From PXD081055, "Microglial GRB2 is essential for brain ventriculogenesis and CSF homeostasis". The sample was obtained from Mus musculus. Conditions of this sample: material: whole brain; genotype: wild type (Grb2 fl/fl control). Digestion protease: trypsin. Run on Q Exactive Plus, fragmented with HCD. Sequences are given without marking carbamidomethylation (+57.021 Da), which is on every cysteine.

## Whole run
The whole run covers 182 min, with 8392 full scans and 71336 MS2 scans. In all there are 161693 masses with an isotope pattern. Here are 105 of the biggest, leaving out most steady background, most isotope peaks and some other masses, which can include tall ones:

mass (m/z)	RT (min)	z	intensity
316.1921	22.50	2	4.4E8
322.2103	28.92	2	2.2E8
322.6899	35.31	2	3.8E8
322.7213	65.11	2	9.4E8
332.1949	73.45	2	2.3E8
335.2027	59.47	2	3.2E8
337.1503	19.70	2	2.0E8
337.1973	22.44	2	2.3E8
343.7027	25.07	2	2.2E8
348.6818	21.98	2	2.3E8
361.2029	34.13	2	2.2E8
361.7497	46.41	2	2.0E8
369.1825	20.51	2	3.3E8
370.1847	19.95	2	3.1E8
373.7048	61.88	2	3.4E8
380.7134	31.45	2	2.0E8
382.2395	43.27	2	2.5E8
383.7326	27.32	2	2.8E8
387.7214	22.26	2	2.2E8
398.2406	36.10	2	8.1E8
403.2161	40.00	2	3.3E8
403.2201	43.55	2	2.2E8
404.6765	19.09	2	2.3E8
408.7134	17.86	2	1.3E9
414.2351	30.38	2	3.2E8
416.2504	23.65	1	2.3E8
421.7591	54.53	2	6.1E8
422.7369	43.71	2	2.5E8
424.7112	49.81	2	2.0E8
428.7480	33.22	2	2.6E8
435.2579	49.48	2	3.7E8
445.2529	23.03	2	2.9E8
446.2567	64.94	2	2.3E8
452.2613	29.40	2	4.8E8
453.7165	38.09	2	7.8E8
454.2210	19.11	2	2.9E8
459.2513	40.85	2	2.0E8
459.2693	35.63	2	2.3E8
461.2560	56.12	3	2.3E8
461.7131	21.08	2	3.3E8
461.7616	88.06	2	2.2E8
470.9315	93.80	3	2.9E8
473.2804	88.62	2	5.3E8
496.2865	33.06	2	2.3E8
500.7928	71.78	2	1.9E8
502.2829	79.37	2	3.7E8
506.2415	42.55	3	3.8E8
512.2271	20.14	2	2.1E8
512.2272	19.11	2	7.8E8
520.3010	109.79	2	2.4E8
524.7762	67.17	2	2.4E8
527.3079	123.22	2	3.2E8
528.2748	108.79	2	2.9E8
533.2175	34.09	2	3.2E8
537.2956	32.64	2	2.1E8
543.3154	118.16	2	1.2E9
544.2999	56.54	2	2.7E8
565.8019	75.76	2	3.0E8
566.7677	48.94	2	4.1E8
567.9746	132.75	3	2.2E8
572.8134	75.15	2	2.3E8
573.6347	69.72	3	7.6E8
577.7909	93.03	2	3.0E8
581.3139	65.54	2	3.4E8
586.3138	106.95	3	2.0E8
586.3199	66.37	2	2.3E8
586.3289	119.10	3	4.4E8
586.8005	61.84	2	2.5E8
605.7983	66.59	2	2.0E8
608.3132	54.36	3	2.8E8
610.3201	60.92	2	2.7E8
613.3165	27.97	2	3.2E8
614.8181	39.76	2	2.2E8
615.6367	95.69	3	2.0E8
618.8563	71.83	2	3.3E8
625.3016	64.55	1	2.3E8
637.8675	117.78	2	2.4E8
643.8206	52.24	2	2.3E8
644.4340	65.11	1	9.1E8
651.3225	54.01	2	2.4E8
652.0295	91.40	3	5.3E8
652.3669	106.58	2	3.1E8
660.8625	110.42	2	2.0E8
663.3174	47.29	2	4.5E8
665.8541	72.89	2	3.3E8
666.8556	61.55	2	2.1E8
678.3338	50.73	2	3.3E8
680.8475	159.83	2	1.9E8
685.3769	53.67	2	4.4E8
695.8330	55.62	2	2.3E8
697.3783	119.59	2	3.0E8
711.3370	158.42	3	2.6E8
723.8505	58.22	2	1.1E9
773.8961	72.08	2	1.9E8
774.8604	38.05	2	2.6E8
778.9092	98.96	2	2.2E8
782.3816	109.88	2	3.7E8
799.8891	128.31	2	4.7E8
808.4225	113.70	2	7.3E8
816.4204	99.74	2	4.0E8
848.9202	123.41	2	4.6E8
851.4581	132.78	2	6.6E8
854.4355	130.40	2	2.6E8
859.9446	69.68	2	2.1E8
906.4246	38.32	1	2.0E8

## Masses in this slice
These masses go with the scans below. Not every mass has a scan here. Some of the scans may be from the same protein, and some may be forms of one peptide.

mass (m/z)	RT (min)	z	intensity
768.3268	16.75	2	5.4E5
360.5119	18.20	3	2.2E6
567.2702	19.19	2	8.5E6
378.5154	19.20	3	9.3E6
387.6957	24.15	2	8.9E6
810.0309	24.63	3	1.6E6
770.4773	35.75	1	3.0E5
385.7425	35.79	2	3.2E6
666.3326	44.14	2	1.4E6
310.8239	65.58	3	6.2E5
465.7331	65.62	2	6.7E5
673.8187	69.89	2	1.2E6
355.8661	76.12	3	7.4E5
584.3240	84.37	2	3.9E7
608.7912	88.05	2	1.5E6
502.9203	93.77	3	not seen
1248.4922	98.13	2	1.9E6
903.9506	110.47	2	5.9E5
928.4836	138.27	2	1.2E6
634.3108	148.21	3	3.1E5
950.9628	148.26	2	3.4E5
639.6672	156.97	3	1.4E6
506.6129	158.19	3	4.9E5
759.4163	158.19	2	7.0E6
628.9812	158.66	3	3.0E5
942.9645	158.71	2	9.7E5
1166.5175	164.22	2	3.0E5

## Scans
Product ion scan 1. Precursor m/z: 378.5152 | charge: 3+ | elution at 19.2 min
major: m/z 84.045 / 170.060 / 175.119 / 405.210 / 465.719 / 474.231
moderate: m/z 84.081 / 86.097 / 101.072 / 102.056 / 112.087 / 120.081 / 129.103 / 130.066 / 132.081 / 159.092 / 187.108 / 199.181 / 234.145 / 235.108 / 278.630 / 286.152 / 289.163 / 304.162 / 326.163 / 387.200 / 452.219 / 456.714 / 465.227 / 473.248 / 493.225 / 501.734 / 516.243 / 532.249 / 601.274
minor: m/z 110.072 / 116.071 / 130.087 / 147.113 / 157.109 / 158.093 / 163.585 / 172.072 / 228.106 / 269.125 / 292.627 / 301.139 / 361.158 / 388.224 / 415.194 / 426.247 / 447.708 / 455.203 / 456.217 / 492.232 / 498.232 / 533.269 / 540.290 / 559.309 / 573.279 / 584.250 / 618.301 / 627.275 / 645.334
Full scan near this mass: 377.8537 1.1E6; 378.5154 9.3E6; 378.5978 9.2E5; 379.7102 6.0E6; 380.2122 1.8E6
Call: WREEQTER (0.99)
Interpreted peaks: 84.045 (immonium E-H2O), 101.072 (immonium Q), 102.056 (immonium E), 112.087 (immonium R-NH3), 157.109 (y1-H2O), 158.093 (y1-NH3), 159.092 (immonium W), 163.585 (b2-NH3(2+)), 175.119 (y1), 228.106 (b3-NH3(2+)), 286.152 (y2-H2O), 292.627 (b4-NH3(2+)), 301.139 (b4(2+)), 304.162 (y2), 326.163 (b2-NH3), 387.200 (y3-H2O), 405.210 (y3), 415.194 (REE internal), 455.203 (b3-NH3), 465.227 (y7-H2O(2+)), 465.719 (y7-NH3(2+)), 474.231 (y7(2+)), 516.243 (y4-NH3), 533.269 (y4), 573.279 (a4), 584.250 (b4-NH3), 601.274 (b4)

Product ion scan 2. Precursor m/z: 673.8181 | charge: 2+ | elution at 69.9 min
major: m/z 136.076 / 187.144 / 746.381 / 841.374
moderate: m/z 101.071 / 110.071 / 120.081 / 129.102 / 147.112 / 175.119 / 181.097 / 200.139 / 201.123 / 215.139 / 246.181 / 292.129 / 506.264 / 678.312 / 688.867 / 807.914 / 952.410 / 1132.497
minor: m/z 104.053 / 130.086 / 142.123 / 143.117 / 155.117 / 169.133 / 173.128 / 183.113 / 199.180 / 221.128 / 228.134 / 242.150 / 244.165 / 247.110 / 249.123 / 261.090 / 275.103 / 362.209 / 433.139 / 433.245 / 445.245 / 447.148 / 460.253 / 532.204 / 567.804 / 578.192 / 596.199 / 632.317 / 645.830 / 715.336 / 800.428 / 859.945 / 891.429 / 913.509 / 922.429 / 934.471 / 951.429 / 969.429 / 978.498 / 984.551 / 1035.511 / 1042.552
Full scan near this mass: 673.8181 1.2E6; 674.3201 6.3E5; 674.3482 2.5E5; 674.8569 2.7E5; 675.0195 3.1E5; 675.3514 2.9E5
Call: TIYQYGDMEVK (0.99)
Interpreted peaks: 101.071 (immonium Q), 104.053 (immonium M), 129.102 (y1-H2O), 130.086 (y1-NH3), 136.076 (immonium Y), 147.112 (y1), 187.144 (a2), 215.139 (b2), 246.181 (y2), 261.090 (ME internal), 292.129 (YQ internal), 433.139 (GDME internal), 506.264 (b4), 678.312 (y6), 841.374 (b7), 951.429 (y8-H2O), 952.410 (y8-NH3), 969.429 (y8), 1132.497 (y9)

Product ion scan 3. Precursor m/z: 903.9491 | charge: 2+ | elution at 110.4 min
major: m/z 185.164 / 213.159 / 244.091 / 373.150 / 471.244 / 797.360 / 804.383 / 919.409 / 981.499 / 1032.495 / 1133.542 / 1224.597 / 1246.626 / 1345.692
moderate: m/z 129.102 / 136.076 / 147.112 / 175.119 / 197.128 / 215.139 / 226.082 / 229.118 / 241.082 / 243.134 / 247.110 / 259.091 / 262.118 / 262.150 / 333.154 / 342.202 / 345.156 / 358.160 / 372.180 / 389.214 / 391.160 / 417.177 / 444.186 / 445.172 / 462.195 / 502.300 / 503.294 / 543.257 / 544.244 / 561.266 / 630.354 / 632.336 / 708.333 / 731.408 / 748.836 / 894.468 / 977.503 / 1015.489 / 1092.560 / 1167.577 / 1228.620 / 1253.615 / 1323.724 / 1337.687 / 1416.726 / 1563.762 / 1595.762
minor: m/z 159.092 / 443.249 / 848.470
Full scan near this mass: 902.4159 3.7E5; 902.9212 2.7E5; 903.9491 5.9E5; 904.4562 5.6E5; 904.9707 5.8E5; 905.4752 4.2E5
Call: ENFAVLTIDGDEASAVR (0.99)
Interpreted peaks: 175.119 (y1), 185.164 (VL-CO internal), 197.128 (LT-H2O internal), 213.159 (VL internal), 215.139 (LT internal), 226.082 (b2-H2O), 229.118 (ID internal), 244.091 (b2), 262.118 (NF internal), 333.154 (NFA internal), 373.150 (b3-H2O), 391.160 (b3), 443.249 (LTID internal), 444.186 (b4-H2O), 445.172 (b4-NH3), 462.195 (b4), 503.294 (y5), 543.257 (b5-H2O), 544.244 (b5-NH3), 561.266 (b5), 632.336 (y6), 804.383 (y8), 919.409 (y9), 1032.495 (y10), 1133.542 (y11), 1228.620 (y12-H2O), 1246.626 (y12), 1345.692 (y13), 1416.726 (y14)

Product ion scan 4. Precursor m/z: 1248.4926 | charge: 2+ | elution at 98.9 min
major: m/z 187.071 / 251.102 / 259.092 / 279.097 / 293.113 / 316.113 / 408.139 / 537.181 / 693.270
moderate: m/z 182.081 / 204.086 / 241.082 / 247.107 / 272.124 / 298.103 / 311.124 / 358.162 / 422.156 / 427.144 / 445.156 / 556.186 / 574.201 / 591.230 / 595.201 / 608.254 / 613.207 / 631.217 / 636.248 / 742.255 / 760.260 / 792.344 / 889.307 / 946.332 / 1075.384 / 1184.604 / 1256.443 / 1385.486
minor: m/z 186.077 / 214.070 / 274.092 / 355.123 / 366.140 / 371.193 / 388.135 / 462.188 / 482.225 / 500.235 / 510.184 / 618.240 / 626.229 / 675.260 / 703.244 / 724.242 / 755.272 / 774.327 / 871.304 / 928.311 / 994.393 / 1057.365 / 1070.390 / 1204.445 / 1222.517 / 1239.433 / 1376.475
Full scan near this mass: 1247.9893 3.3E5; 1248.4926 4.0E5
Call: no confident match

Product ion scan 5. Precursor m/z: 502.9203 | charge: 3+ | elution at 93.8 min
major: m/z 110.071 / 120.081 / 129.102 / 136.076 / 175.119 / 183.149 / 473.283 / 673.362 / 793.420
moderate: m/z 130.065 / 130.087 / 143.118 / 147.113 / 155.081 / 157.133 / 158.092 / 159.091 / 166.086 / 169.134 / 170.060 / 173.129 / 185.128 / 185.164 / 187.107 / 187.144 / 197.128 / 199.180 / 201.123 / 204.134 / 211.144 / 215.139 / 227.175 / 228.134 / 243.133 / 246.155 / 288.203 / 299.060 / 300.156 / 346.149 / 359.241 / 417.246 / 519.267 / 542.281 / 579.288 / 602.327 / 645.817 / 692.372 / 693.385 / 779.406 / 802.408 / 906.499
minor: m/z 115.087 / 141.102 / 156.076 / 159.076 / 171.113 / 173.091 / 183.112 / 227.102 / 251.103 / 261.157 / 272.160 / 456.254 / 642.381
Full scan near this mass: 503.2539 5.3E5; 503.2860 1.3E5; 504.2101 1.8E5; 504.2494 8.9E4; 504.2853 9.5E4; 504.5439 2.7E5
Call: LELADYEAENLAR (0.99)
Interpreted peaks: 136.076 (immonium Y), 158.092 (y1-NH3), 175.119 (y1), 215.139 (a2), 243.133 (b2), 246.155 (y2), 300.156 (LAD internal), 359.241 (y3), 456.254 (y4-NH3), 473.283 (y4), 542.281 (b5), 602.327 (y5), 673.362 (y6), 802.408 (y7)

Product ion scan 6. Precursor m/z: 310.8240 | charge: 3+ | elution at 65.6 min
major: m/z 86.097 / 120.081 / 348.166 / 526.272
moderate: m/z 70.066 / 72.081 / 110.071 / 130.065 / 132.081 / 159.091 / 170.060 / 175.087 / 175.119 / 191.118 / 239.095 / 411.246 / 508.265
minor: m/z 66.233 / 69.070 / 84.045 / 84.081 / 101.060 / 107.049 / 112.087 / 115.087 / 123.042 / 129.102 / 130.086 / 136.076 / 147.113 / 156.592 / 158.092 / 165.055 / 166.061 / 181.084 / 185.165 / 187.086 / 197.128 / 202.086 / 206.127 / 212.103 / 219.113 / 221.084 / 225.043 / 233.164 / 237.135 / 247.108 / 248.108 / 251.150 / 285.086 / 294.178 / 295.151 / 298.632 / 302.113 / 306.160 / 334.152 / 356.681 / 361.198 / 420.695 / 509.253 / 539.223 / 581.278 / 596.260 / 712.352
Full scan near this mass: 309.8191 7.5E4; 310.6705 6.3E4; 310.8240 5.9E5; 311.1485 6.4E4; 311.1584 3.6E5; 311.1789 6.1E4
Call: AFWDVHR (0.98)
Interpreted peaks: 72.081 (immonium V), 110.071 (immonium H), 112.087 (immonium R-NH3), 120.081 (immonium F), 156.592 (y2(2+)), 158.092 (y1-NH3), 159.091 (immonium W), 175.119 (y1), 191.118 (a2), 206.127 (y3(2+)), 219.113 (b2), 237.135 (VH internal), 295.151 (y2-NH3), 302.113 (WD internal), 306.160 (FW-CO internal), 334.152 (FW internal), 348.166 (y5-NH3(2+)), 356.681 (y5(2+)), 411.246 (y3), 508.265 (y4-H2O), 526.272 (y4), 712.352 (y5)

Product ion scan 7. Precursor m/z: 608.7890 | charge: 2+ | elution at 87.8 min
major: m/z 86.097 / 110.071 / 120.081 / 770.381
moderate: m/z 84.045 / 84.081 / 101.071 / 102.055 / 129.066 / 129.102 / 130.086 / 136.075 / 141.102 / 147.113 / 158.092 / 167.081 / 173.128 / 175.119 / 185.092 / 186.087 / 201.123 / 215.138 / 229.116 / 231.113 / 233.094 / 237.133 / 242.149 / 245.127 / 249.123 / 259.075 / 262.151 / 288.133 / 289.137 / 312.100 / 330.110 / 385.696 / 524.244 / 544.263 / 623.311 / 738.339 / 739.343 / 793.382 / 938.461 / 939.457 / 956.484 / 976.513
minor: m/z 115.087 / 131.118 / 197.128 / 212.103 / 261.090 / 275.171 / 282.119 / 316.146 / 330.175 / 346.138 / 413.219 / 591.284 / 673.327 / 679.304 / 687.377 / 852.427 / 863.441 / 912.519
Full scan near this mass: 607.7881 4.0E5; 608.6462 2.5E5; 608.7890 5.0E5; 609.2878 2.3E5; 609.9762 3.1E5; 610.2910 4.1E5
Call: EMSVPFYTSR (0.99)
Interpreted peaks: 84.045 (immonium E-H2O), 102.055 (a1), 120.081 (immonium F), 136.075 (immonium Y), 158.092 (y1-NH3), 175.119 (y1), 233.094 (a2), 245.127 (y2-NH3), 261.090 (b2), 262.151 (y2), 330.110 (b3-H2O), 385.696 (y6(2+)), 544.263 (y9(2+)), 673.327 (y5), 770.381 (y6), 852.427 (y7-NH3), 938.461 (y8-H2O), 939.457 (y8-NH3), 956.484 (y8)

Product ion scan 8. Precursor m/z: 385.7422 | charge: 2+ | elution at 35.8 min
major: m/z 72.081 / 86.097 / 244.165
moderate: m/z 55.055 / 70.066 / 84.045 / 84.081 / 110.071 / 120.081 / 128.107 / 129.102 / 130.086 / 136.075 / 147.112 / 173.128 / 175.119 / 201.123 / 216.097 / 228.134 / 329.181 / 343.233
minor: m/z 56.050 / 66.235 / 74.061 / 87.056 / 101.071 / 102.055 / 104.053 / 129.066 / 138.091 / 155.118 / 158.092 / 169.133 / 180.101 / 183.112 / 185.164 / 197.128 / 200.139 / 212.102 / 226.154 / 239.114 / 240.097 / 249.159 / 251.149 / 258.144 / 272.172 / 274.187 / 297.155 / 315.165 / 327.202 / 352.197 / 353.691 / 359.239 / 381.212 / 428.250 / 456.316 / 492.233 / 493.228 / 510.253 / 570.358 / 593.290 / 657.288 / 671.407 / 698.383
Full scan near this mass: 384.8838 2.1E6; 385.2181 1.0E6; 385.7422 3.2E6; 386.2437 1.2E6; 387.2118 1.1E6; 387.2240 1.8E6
Call: VTNIVPK (0.99)
Interpreted peaks: 70.066 (immonium P), 72.081 (immonium V), 74.061 (immonium T), 84.081 (immonium K-NH3), 86.097 (immonium L/I), 87.056 (immonium N), 129.102 (y1-H2O), 130.086 (y1-NH3), 147.112 (y1), 169.133 (VP-CO internal), 173.128 (a2), 183.112 (b2-H2O), 197.128 (VP internal), 200.139 (NI-CO internal), 201.123 (b2), 216.097 (TN internal), 226.154 (y2-H2O), 228.134 (NI internal), 244.165 (y2), 297.155 (b3-H2O), 315.165 (b3), 327.202 (y6-H2O(2+)), 329.181 (TNI internal), 343.233 (y3), 428.250 (b4), 456.316 (y4), 570.358 (y5), 671.407 (y6)

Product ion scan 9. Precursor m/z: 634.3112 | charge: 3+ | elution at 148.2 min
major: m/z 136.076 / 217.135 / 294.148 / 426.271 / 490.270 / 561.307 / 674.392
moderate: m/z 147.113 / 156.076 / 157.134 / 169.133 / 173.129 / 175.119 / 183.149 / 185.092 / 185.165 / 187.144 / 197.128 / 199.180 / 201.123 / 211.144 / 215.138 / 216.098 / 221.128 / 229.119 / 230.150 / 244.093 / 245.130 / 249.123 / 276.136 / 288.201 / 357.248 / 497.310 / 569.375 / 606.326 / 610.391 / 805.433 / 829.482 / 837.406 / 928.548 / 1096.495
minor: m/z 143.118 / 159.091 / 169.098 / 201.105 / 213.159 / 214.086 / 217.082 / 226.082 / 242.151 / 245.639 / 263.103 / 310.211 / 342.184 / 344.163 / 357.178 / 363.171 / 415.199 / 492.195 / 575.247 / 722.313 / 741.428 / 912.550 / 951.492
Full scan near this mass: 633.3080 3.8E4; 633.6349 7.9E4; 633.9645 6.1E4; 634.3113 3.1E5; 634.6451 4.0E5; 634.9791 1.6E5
Call: AGFSETFLNEMIAPVM[+15.9949]K (0.99)
Interpreted peaks: 147.113 (y1), 230.150 (y2-CH4SO), 245.639 (y4(2+)), 276.136 (b3), 294.148 (y2), 344.163 (PVM[+15.9949] internal), 357.178 (LNE internal), 363.171 (b4), 415.199 (APVM[+15.9949] internal), 426.271 (y4-CH4SO), 490.270 (y4), 497.310 (y5-CH4SO), 561.307 (y5), 575.247 (b6-H2O), 610.391 (y6-CH4SO), 674.392 (y6), 722.313 (b7-H2O), 805.433 (y7), 1096.495 (b10)

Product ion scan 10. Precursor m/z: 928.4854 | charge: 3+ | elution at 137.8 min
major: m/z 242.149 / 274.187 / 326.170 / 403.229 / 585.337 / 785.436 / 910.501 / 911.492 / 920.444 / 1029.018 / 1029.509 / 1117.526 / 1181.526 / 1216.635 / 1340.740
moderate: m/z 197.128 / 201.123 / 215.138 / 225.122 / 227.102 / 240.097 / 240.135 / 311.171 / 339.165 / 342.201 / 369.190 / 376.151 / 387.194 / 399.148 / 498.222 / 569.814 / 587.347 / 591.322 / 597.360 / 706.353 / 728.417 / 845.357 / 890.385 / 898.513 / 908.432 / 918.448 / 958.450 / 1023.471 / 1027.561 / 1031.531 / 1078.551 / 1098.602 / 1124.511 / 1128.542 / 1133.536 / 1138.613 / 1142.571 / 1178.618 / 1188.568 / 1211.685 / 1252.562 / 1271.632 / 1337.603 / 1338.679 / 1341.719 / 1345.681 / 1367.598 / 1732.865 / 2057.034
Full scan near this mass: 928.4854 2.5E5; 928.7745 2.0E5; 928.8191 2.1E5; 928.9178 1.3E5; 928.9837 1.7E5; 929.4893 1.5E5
Call: IQWSIVPEVSEAVEPAKEDLTVSEK (0.90)
Interpreted peaks: 225.122 (b2-NH3), 242.149 (b2), 326.170 (VPE internal), 920.444 (y8), 1029.018 (y19(2+)), 1031.531 (y9-NH3), 1078.551 (y20(2+)), 1178.618 (y22(2+)), 1216.635 (y11), 1271.632 (y23(2+)), 1345.681 (y12), 2057.034 (y19)

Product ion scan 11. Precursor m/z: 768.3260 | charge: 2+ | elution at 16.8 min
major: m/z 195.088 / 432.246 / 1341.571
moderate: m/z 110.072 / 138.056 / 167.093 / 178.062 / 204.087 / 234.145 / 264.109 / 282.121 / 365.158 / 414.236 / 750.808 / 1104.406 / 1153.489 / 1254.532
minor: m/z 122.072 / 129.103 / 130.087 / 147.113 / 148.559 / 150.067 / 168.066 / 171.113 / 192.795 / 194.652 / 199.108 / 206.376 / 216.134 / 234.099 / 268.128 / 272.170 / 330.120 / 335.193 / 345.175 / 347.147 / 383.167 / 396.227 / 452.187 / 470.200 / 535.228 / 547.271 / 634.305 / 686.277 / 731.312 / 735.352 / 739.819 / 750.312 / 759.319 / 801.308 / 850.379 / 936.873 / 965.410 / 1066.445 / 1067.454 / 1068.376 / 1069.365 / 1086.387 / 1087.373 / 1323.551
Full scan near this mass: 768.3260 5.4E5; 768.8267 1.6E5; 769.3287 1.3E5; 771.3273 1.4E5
Call: GHSTSTDDTSDPTSK (0.99)
Interpreted peaks: 110.072 (immonium H), 129.103 (y1-H2O), 130.087 (y1-NH3), 147.113 (y1), 167.093 (a2), 171.113 (PT-CO internal), 195.088 (b2), 199.108 (PT internal), 216.134 (y2-H2O), 234.145 (y2), 264.109 (b3-H2O), 282.121 (b3), 335.193 (y3), 365.158 (b4-H2O), 383.167 (b4), 414.236 (y4-H2O), 432.246 (y4), 452.187 (b5-H2O), 470.200 (b5), 547.271 (y5), 634.305 (y6), 686.277 (b7), 731.312 (y14-NH3(2+)), 735.352 (y7), 739.819 (y14(2+)), 759.319 (precursor-H2O(2+)), 801.308 (b8), 850.379 (y8), 965.410 (y9), 1066.445 (y10), 1067.454 (y10 iso1), 1086.387 (b11-H2O), 1104.406 (b11), 1153.489 (y11), 1254.532 (y12), 1323.551 (y13-H2O), 1341.571 (y13)

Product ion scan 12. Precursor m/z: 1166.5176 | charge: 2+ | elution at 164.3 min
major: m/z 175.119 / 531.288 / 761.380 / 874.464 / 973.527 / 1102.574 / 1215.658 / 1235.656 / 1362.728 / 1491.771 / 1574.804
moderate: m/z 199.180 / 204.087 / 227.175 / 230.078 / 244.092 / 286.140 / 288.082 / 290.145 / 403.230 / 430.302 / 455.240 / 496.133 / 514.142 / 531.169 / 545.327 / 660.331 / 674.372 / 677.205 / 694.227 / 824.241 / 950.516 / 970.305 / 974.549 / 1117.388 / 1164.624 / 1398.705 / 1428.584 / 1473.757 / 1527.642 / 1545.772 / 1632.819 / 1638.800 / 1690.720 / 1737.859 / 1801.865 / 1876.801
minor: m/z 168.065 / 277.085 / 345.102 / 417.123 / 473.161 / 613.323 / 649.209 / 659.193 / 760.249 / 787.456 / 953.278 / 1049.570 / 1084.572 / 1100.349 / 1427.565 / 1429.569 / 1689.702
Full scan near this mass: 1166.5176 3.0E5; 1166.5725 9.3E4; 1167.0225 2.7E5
Call: N[+0.9840]GDENYM[+15.9949]EFLEVLTEQLDR (0.90)
Interpreted peaks: 175.119 (y1), 244.092 (EN internal), 277.085 (M[+15.9949]E internal), 288.082 (b3), 290.145 (y2), 403.230 (y3), 417.123 (b4), 514.142 (b5-NH3), 531.169 (b5), 531.288 (y4), 660.331 (y5), 677.205 (b6-NH3), 694.227 (b6), 761.380 (y6), 824.241 (b7-NH3), 874.464 (y7), 953.278 (b8-NH3), 970.305 (b8), 973.527 (y8), 1084.572 (y9-H2O), 1100.349 (b9-NH3), 1102.574 (y9), 1117.388 (b9), 1215.658 (y10), 1362.728 (y11), 1473.757 (y12-H2O), 1491.771 (y12), 1574.804 (y13-CH4SO), 1638.800 (y13), 1737.859 (y14-CH4SO), 1801.865 (y14)

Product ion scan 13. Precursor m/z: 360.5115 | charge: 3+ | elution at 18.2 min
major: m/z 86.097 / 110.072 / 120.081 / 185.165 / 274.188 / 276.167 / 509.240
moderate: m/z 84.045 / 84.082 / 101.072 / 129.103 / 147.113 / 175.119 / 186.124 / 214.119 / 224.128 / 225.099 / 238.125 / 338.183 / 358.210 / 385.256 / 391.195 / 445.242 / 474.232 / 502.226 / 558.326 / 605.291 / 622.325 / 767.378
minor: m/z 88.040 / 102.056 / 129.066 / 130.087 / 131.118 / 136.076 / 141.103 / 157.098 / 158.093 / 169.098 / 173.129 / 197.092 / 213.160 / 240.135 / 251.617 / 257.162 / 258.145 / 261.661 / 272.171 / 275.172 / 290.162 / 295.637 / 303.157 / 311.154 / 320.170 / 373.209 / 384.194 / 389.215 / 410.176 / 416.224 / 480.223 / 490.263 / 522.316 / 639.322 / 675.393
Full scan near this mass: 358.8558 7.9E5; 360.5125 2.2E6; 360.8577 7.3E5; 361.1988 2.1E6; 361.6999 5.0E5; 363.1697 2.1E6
Call: HSIHDTDVR (0.99)
Interpreted peaks: 86.097 (immonium L/I), 88.040 (immonium D), 110.072 (immonium H), 158.093 (y1-NH3), 175.119 (y1), 225.099 (b2), 238.125 (b4(2+)), 257.162 (y2-NH3), 274.188 (y2), 295.637 (b5(2+)), 320.170 (b3-H2O), 338.183 (b3), 389.215 (y3), 490.263 (y4), 605.291 (y5)

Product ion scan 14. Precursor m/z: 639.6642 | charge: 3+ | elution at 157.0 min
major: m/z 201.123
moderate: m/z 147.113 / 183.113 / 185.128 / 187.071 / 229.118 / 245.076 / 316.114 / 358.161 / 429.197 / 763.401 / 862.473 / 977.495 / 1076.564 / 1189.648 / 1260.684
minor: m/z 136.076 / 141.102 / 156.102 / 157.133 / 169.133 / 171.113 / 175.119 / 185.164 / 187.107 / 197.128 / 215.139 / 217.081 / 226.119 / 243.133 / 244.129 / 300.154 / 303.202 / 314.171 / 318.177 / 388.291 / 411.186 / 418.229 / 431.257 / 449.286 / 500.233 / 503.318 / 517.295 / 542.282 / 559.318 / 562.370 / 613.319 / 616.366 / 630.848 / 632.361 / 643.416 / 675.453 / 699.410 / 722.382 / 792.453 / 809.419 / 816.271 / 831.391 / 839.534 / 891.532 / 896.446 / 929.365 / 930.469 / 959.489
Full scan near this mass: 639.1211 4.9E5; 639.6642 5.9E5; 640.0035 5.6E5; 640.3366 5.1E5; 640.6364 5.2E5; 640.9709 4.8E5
Call: DLADELALVDVMEDKLK (0.90)
Interpreted peaks: 147.113 (y1), 157.133 (LA-CO internal), 185.128 (LA internal), 187.071 (AD internal), 201.123 (a2), 215.139 (EL-CO internal), 217.081 (DE-CO internal), 229.118 (b2), 243.133 (EL internal), 244.129 (DK internal), 245.076 (DE internal), 300.154 (b3), 314.171 (ELA internal), 316.114 (ADE internal), 358.161 (DEL internal), 388.291 (y3), 429.197 (LADE internal), 503.318 (y4), 630.848 (y11(2+)), 632.361 (y5), 763.401 (y6), 809.419 (y14(2+)), 862.473 (y7), 959.489 (y8-H2O), 977.495 (y8), 1076.564 (y9), 1189.648 (y10), 1260.684 (y11)

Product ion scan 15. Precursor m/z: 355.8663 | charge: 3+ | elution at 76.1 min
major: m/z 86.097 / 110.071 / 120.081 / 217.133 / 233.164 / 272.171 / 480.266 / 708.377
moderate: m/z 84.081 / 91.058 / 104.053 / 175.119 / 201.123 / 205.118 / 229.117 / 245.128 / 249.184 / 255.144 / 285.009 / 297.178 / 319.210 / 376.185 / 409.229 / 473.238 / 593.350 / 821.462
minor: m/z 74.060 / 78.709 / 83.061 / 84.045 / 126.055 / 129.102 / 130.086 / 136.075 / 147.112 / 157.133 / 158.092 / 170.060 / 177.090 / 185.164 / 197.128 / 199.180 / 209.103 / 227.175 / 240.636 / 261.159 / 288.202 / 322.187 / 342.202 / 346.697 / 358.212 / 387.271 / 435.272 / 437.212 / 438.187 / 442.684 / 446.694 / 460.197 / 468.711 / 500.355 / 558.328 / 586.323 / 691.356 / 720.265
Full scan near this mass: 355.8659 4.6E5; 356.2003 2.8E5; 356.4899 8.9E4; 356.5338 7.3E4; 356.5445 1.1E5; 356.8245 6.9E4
Call: PFLDLAHPR (0.99)
Interpreted peaks: 86.097 (immonium L/I), 110.071 (immonium H), 120.081 (immonium F), 158.092 (y1-NH3), 175.119 (y1), 201.123 (LD-CO internal), 205.118 (y3(2+)), 209.103 (AH internal), 217.133 (a2), 229.117 (LD internal), 233.164 (FL-CO internal), 240.636 (y4(2+)), 245.128 (b2), 255.144 (y2-NH3), 261.159 (FL internal), 272.171 (y2), 297.178 (y5(2+)), 322.187 (LAH internal), 342.202 (LDL internal), 358.212 (b3), 376.185 (FLD internal), 409.229 (y3), 437.212 (DLAH internal), 473.238 (b4), 480.266 (y4), 558.328 (a5), 586.323 (b5), 593.350 (y5), 691.356 (y6-NH3), 708.377 (y6), 821.462 (y7)

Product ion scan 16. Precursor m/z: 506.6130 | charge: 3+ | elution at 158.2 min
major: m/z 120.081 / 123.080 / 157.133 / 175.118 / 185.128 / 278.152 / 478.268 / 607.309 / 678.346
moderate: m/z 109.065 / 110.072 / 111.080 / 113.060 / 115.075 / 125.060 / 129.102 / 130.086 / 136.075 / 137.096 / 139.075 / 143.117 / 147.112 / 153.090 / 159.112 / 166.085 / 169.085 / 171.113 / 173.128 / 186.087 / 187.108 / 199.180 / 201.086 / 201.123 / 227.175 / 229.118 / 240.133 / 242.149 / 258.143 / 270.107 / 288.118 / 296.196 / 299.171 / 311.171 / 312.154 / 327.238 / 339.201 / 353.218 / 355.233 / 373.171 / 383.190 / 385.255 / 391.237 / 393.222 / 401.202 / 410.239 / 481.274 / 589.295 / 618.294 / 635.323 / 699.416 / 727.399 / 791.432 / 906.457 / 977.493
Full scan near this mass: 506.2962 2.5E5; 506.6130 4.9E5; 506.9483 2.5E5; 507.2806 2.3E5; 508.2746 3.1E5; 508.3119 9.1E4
Call: AIGLSVADLAESIMK (0.99)
Interpreted peaks: 129.102 (y1-H2O), 130.086 (y1-NH3), 147.112 (y1), 157.133 (a2), 185.128 (b2), 240.133 (GLS-H2O internal), 242.149 (b3), 258.143 (GLS internal), 270.107 (AES-H2O internal), 278.152 (y2), 288.118 (AES internal), 327.238 (a4), 355.233 (b4), 373.171 (SVAD internal), 391.237 (y3), 401.202 (LAES internal), 478.268 (y4), 589.295 (y5-H2O), 607.309 (y5), 678.346 (y6), 727.399 (b8), 791.432 (y7), 906.457 (y8), 977.493 (y9)

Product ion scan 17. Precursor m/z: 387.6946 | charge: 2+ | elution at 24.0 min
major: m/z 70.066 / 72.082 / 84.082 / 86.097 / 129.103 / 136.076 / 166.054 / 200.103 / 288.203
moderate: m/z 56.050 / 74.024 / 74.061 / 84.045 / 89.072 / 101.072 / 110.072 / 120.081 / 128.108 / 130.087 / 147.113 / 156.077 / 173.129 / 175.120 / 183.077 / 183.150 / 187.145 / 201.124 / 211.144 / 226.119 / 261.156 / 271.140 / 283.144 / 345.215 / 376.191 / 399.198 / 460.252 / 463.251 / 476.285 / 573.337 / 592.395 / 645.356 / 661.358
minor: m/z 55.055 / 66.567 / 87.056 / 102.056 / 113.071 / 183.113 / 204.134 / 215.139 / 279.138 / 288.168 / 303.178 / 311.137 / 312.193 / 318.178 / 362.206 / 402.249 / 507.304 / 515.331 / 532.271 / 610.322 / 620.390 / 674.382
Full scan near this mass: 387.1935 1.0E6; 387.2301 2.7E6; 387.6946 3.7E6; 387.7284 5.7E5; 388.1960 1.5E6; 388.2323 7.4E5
Call: AQAQPIM[+15.9949] (0.99)
Interpreted peaks: 70.066 (immonium P), 84.045 (immonium Q-NH3), 86.097 (immonium L/I), 101.072 (immonium Q), 102.056 (y1-CH4SO), 166.054 (y1), 183.077 (b2-NH3), 200.103 (b2), 215.139 (y2-CH4SO), 271.140 (b3), 279.138 (y2), 312.193 (y3-CH4SO), 376.191 (y3), 399.198 (b4)
Likely co-fragmented peptide: VTLAANGK, 2+, precursor 387.23. Ions: 147.113 (y1), 201.124 (b2), 204.134 (y2), 318.178 (y3), 460.252 (y5), 573.337 (y6), 674.382 (y7)

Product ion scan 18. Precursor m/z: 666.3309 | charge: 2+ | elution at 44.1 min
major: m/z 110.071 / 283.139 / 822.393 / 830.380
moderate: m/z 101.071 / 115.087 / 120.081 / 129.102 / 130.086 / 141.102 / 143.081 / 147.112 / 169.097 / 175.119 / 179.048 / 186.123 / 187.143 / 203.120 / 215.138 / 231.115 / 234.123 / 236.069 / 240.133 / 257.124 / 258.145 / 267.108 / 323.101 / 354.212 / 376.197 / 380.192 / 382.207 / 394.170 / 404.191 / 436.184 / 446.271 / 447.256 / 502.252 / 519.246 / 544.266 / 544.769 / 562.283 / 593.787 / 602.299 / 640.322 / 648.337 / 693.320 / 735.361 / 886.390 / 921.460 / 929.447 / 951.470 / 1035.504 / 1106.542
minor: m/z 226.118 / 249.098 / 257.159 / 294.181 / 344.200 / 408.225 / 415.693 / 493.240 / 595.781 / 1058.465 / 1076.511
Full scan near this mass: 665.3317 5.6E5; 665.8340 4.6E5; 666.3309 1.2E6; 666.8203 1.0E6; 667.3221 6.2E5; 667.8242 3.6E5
Call: GAPANVSSSDLTGR (0.99)
Interpreted peaks: 101.071 (a2), 175.119 (y1), 226.118 (b3), 240.133 (APA internal), 283.139 (PAN internal), 382.207 (PANV internal), 394.170 (b5-NH3), 446.271 (y4), 493.240 (b6-NH3), 544.266 (y5-NH3), 544.769 (y11-H2O(2+)), 593.787 (y12-NH3(2+)), 602.299 (y12(2+)), 735.361 (y7), 822.393 (y8), 886.390 (b10), 921.460 (y9), 1035.504 (y10), 1106.542 (y11)

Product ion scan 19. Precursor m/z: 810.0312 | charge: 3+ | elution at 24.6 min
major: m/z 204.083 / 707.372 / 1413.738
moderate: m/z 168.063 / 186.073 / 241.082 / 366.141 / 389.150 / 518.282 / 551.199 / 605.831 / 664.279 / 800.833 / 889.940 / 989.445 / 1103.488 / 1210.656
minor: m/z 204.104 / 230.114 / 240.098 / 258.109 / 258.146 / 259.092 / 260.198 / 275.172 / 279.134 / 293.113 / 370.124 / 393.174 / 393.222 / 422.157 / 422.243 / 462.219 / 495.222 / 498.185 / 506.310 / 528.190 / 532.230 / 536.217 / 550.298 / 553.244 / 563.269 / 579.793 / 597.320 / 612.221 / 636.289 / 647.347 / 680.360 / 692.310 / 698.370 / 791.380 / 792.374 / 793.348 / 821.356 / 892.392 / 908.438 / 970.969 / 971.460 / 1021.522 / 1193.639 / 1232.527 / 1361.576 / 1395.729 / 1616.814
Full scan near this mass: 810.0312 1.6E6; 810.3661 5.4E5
Call: VGVHIN[+1216.4229]NTQTK via the M+1 peak (0.90)
Interpreted peaks: 168.063 (HexNAc-2H2O oxonium), 186.073 (HexNAc-H2O oxonium), 204.083 (HexNAc oxonium), 230.114 (TQ internal), 366.141 (HexHexNAc oxonium), 393.222 (b4), 506.310 (b5), 528.190 (Hex2HexNAc oxonium), 605.831 (Y0(2+)), 707.372 (Y1(2+)), 889.940 (Y3(2+)), 970.969 (Y4(2+)), 1210.656 (Y0), 1413.738 (Y1), 1616.814 (Y2)

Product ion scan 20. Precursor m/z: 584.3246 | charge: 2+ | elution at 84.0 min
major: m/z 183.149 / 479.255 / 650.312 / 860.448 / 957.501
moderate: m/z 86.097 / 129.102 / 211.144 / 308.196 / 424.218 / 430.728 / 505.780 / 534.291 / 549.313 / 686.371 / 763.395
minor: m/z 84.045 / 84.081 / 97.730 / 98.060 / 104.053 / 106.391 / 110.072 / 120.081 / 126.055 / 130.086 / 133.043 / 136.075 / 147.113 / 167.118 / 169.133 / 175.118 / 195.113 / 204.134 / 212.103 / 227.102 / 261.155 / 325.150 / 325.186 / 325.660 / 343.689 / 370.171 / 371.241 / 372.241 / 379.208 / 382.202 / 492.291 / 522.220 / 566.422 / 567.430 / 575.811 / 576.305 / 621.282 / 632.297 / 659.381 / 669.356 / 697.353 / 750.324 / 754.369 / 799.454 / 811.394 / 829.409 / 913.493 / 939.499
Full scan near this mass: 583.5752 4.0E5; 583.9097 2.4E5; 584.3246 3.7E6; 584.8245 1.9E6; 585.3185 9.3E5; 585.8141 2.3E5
Call: PLPPLPEYGGK (0.99)
Interpreted peaks: 84.045 (immonium E-H2O), 84.081 (immonium K-NH3), 86.097 (immonium L/I), 129.102 (y1-H2O), 130.086 (y1-NH3), 136.075 (immonium Y), 147.113 (y1), 167.118 (PP-CO internal), 183.149 (a2), 195.113 (PP internal), 204.134 (y2), 211.144 (b2), 227.102 (PE internal), 261.155 (y3), 308.196 (b3), 325.660 (y6(2+)), 382.202 (y7(2+)), 424.218 (y4), 430.728 (y8(2+)), 479.255 (y9(2+)), 534.291 (PPLPE internal), 575.811 (precursor-NH3(2+)), 632.297 (y6-H2O), 650.312 (y6), 697.353 (PPLPEY internal), 763.395 (y7), 860.448 (y8), 939.499 (y9-H2O), 957.501 (y9)

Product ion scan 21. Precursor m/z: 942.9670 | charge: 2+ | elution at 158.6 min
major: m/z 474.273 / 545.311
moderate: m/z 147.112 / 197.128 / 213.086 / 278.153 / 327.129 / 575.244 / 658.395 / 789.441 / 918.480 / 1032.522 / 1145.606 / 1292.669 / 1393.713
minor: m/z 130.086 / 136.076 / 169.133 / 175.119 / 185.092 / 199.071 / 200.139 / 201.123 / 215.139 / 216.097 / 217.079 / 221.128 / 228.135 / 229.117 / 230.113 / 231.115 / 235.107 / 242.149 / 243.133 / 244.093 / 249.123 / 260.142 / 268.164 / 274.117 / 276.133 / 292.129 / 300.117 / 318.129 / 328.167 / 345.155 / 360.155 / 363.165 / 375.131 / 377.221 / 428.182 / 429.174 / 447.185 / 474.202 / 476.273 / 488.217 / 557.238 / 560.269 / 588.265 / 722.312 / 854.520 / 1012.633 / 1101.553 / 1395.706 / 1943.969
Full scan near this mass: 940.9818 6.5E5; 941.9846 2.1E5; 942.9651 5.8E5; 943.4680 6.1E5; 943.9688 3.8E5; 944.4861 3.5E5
Compared with scan 9, this peptide measures about 15.99 Da lighter. The peaks in common include scan 9's b3, b4 and y1. Shifted by that mass: that scan's y2 to 278.153, y4 to 474.273, y5 to 545.311, y6 to 658.395, y7 to 789.441.
Call: AGFSETFLNEMIAPVMK (0.99)
Interpreted peaks: 130.086 (y1-NH3), 147.112 (y1), 169.133 (PV-CO internal), 197.128 (PV internal), 199.071 (SE-H2O internal), 200.139 (LN-CO internal), 216.097 (NE-CO internal), 217.079 (SE internal), 221.128 (TF-CO internal), 228.135 (LN internal), 231.115 (VM internal), 235.107 (FS internal), 244.093 (NE internal), 249.123 (TF internal), 260.142 (y2-H2O), 268.164 (APV internal), 274.117 (GFS-H2O internal), 276.133 (b3), 278.153 (y2), 292.129 (GFS internal), 300.117 (SET-H2O internal), 318.129 (SET internal), 328.167 (PVM internal), 345.155 (b4-H2O), 363.165 (b4), 375.131 (NEM internal), 377.221 (y3), 474.202 (b5-H2O), 474.273 (y4), 488.217 (LNEM internal), 545.311 (y5), 575.244 (b6-H2O), 658.395 (y6), 722.312 (b7-H2O), 789.441 (y7), 918.480 (y8), 1032.522 (y9), 1145.606 (y10), 1292.669 (y11), 1393.713 (y12)

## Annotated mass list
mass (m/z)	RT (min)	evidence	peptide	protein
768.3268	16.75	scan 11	GHSTSTDDTSDPTSK	Cpd
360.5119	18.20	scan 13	HSIHDTDVR	Plxna2
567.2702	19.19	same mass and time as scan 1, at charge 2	WREEQTER	Clta
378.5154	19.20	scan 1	WREEQTER	Clta
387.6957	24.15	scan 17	AQAQPIM[+15.9949]	Atp5pb
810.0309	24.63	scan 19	VGVHIN[+1216.4229]NTQTK via the M+1 peak	Cntnap2
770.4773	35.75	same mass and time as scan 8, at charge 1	VTNIVPK	Stt3b
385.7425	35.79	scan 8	VTNIVPK	Stt3b
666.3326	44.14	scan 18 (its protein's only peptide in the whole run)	GAPANVSSSDLTGR	Csnk1e (rests on one peptide)
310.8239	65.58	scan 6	AFWDVHR	Rgs6 (or a close relative)
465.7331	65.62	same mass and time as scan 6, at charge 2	AFWDVHR	Rgs6 (or a close relative)
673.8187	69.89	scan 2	TIYQYGDMEVK	Stmn3
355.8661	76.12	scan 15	PFLDLAHPR	Abcd3
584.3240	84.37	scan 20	PLPPLPEYGGK	Atp5pb
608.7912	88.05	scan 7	EMSVPFYTSR	Gfod1
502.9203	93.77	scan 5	LELADYEAENLAR	Rgs6
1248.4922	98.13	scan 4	unknown	-
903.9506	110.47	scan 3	ENFAVLTIDGDEASAVR	Cntnap2
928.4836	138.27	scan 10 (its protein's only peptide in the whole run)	IQWSIVPEVSEAVEPAKEDLTVSEK	Gramd4 (rests on one peptide)
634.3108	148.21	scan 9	AGFSETFLNEMIAPVM[+15.9949]K	Pcyox1
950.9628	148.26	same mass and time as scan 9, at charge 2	AGFSETFLNEMIAPVM[+15.9949]K	Pcyox1
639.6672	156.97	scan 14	DLADELALVDVMEDKLK	Ldha
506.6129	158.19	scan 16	AIGLSVADLAESIMK	Ldha
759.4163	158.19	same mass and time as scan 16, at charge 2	AIGLSVADLAESIMK	Ldha
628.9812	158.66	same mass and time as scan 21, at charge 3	AGFSETFLNEMIAPVMK	Pcyox1
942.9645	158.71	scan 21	AGFSETFLNEMIAPVMK	Pcyox1
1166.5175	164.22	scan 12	N[+0.9840]GDENYM[+15.9949]EFLEVLTEQLDR	Slc12a5

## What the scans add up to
- Scans 3 and 19: 2 peptides of Contactin-associated protein-like 2 (Cntnap2, Q9CPW0). These scans cover residues 431-441 and 467-483 of its 1332 residues.
- Scans 5 and 6: 2 peptides of Regulator of G-protein signaling 6 (Rgs6, Q9Z2H2). These scans cover residues 146-158 and 198-204 of its 472 residues. 1 of the peptides could also come from a close relative.
- Scans 14 and 16: 2 peptides of L-lactate dehydrogenase A chain (Ldha, P06151). These scans cover residues 43-59 and 251-265 of its 332 residues.
- Scans 17 and 20: 2 peptides of ATP synthase peripheral stalk subunit b, mitochondrial (Atp5pb, Q9CQQ7). These scans cover residues 43-53 and 250-256 of its 256 residues.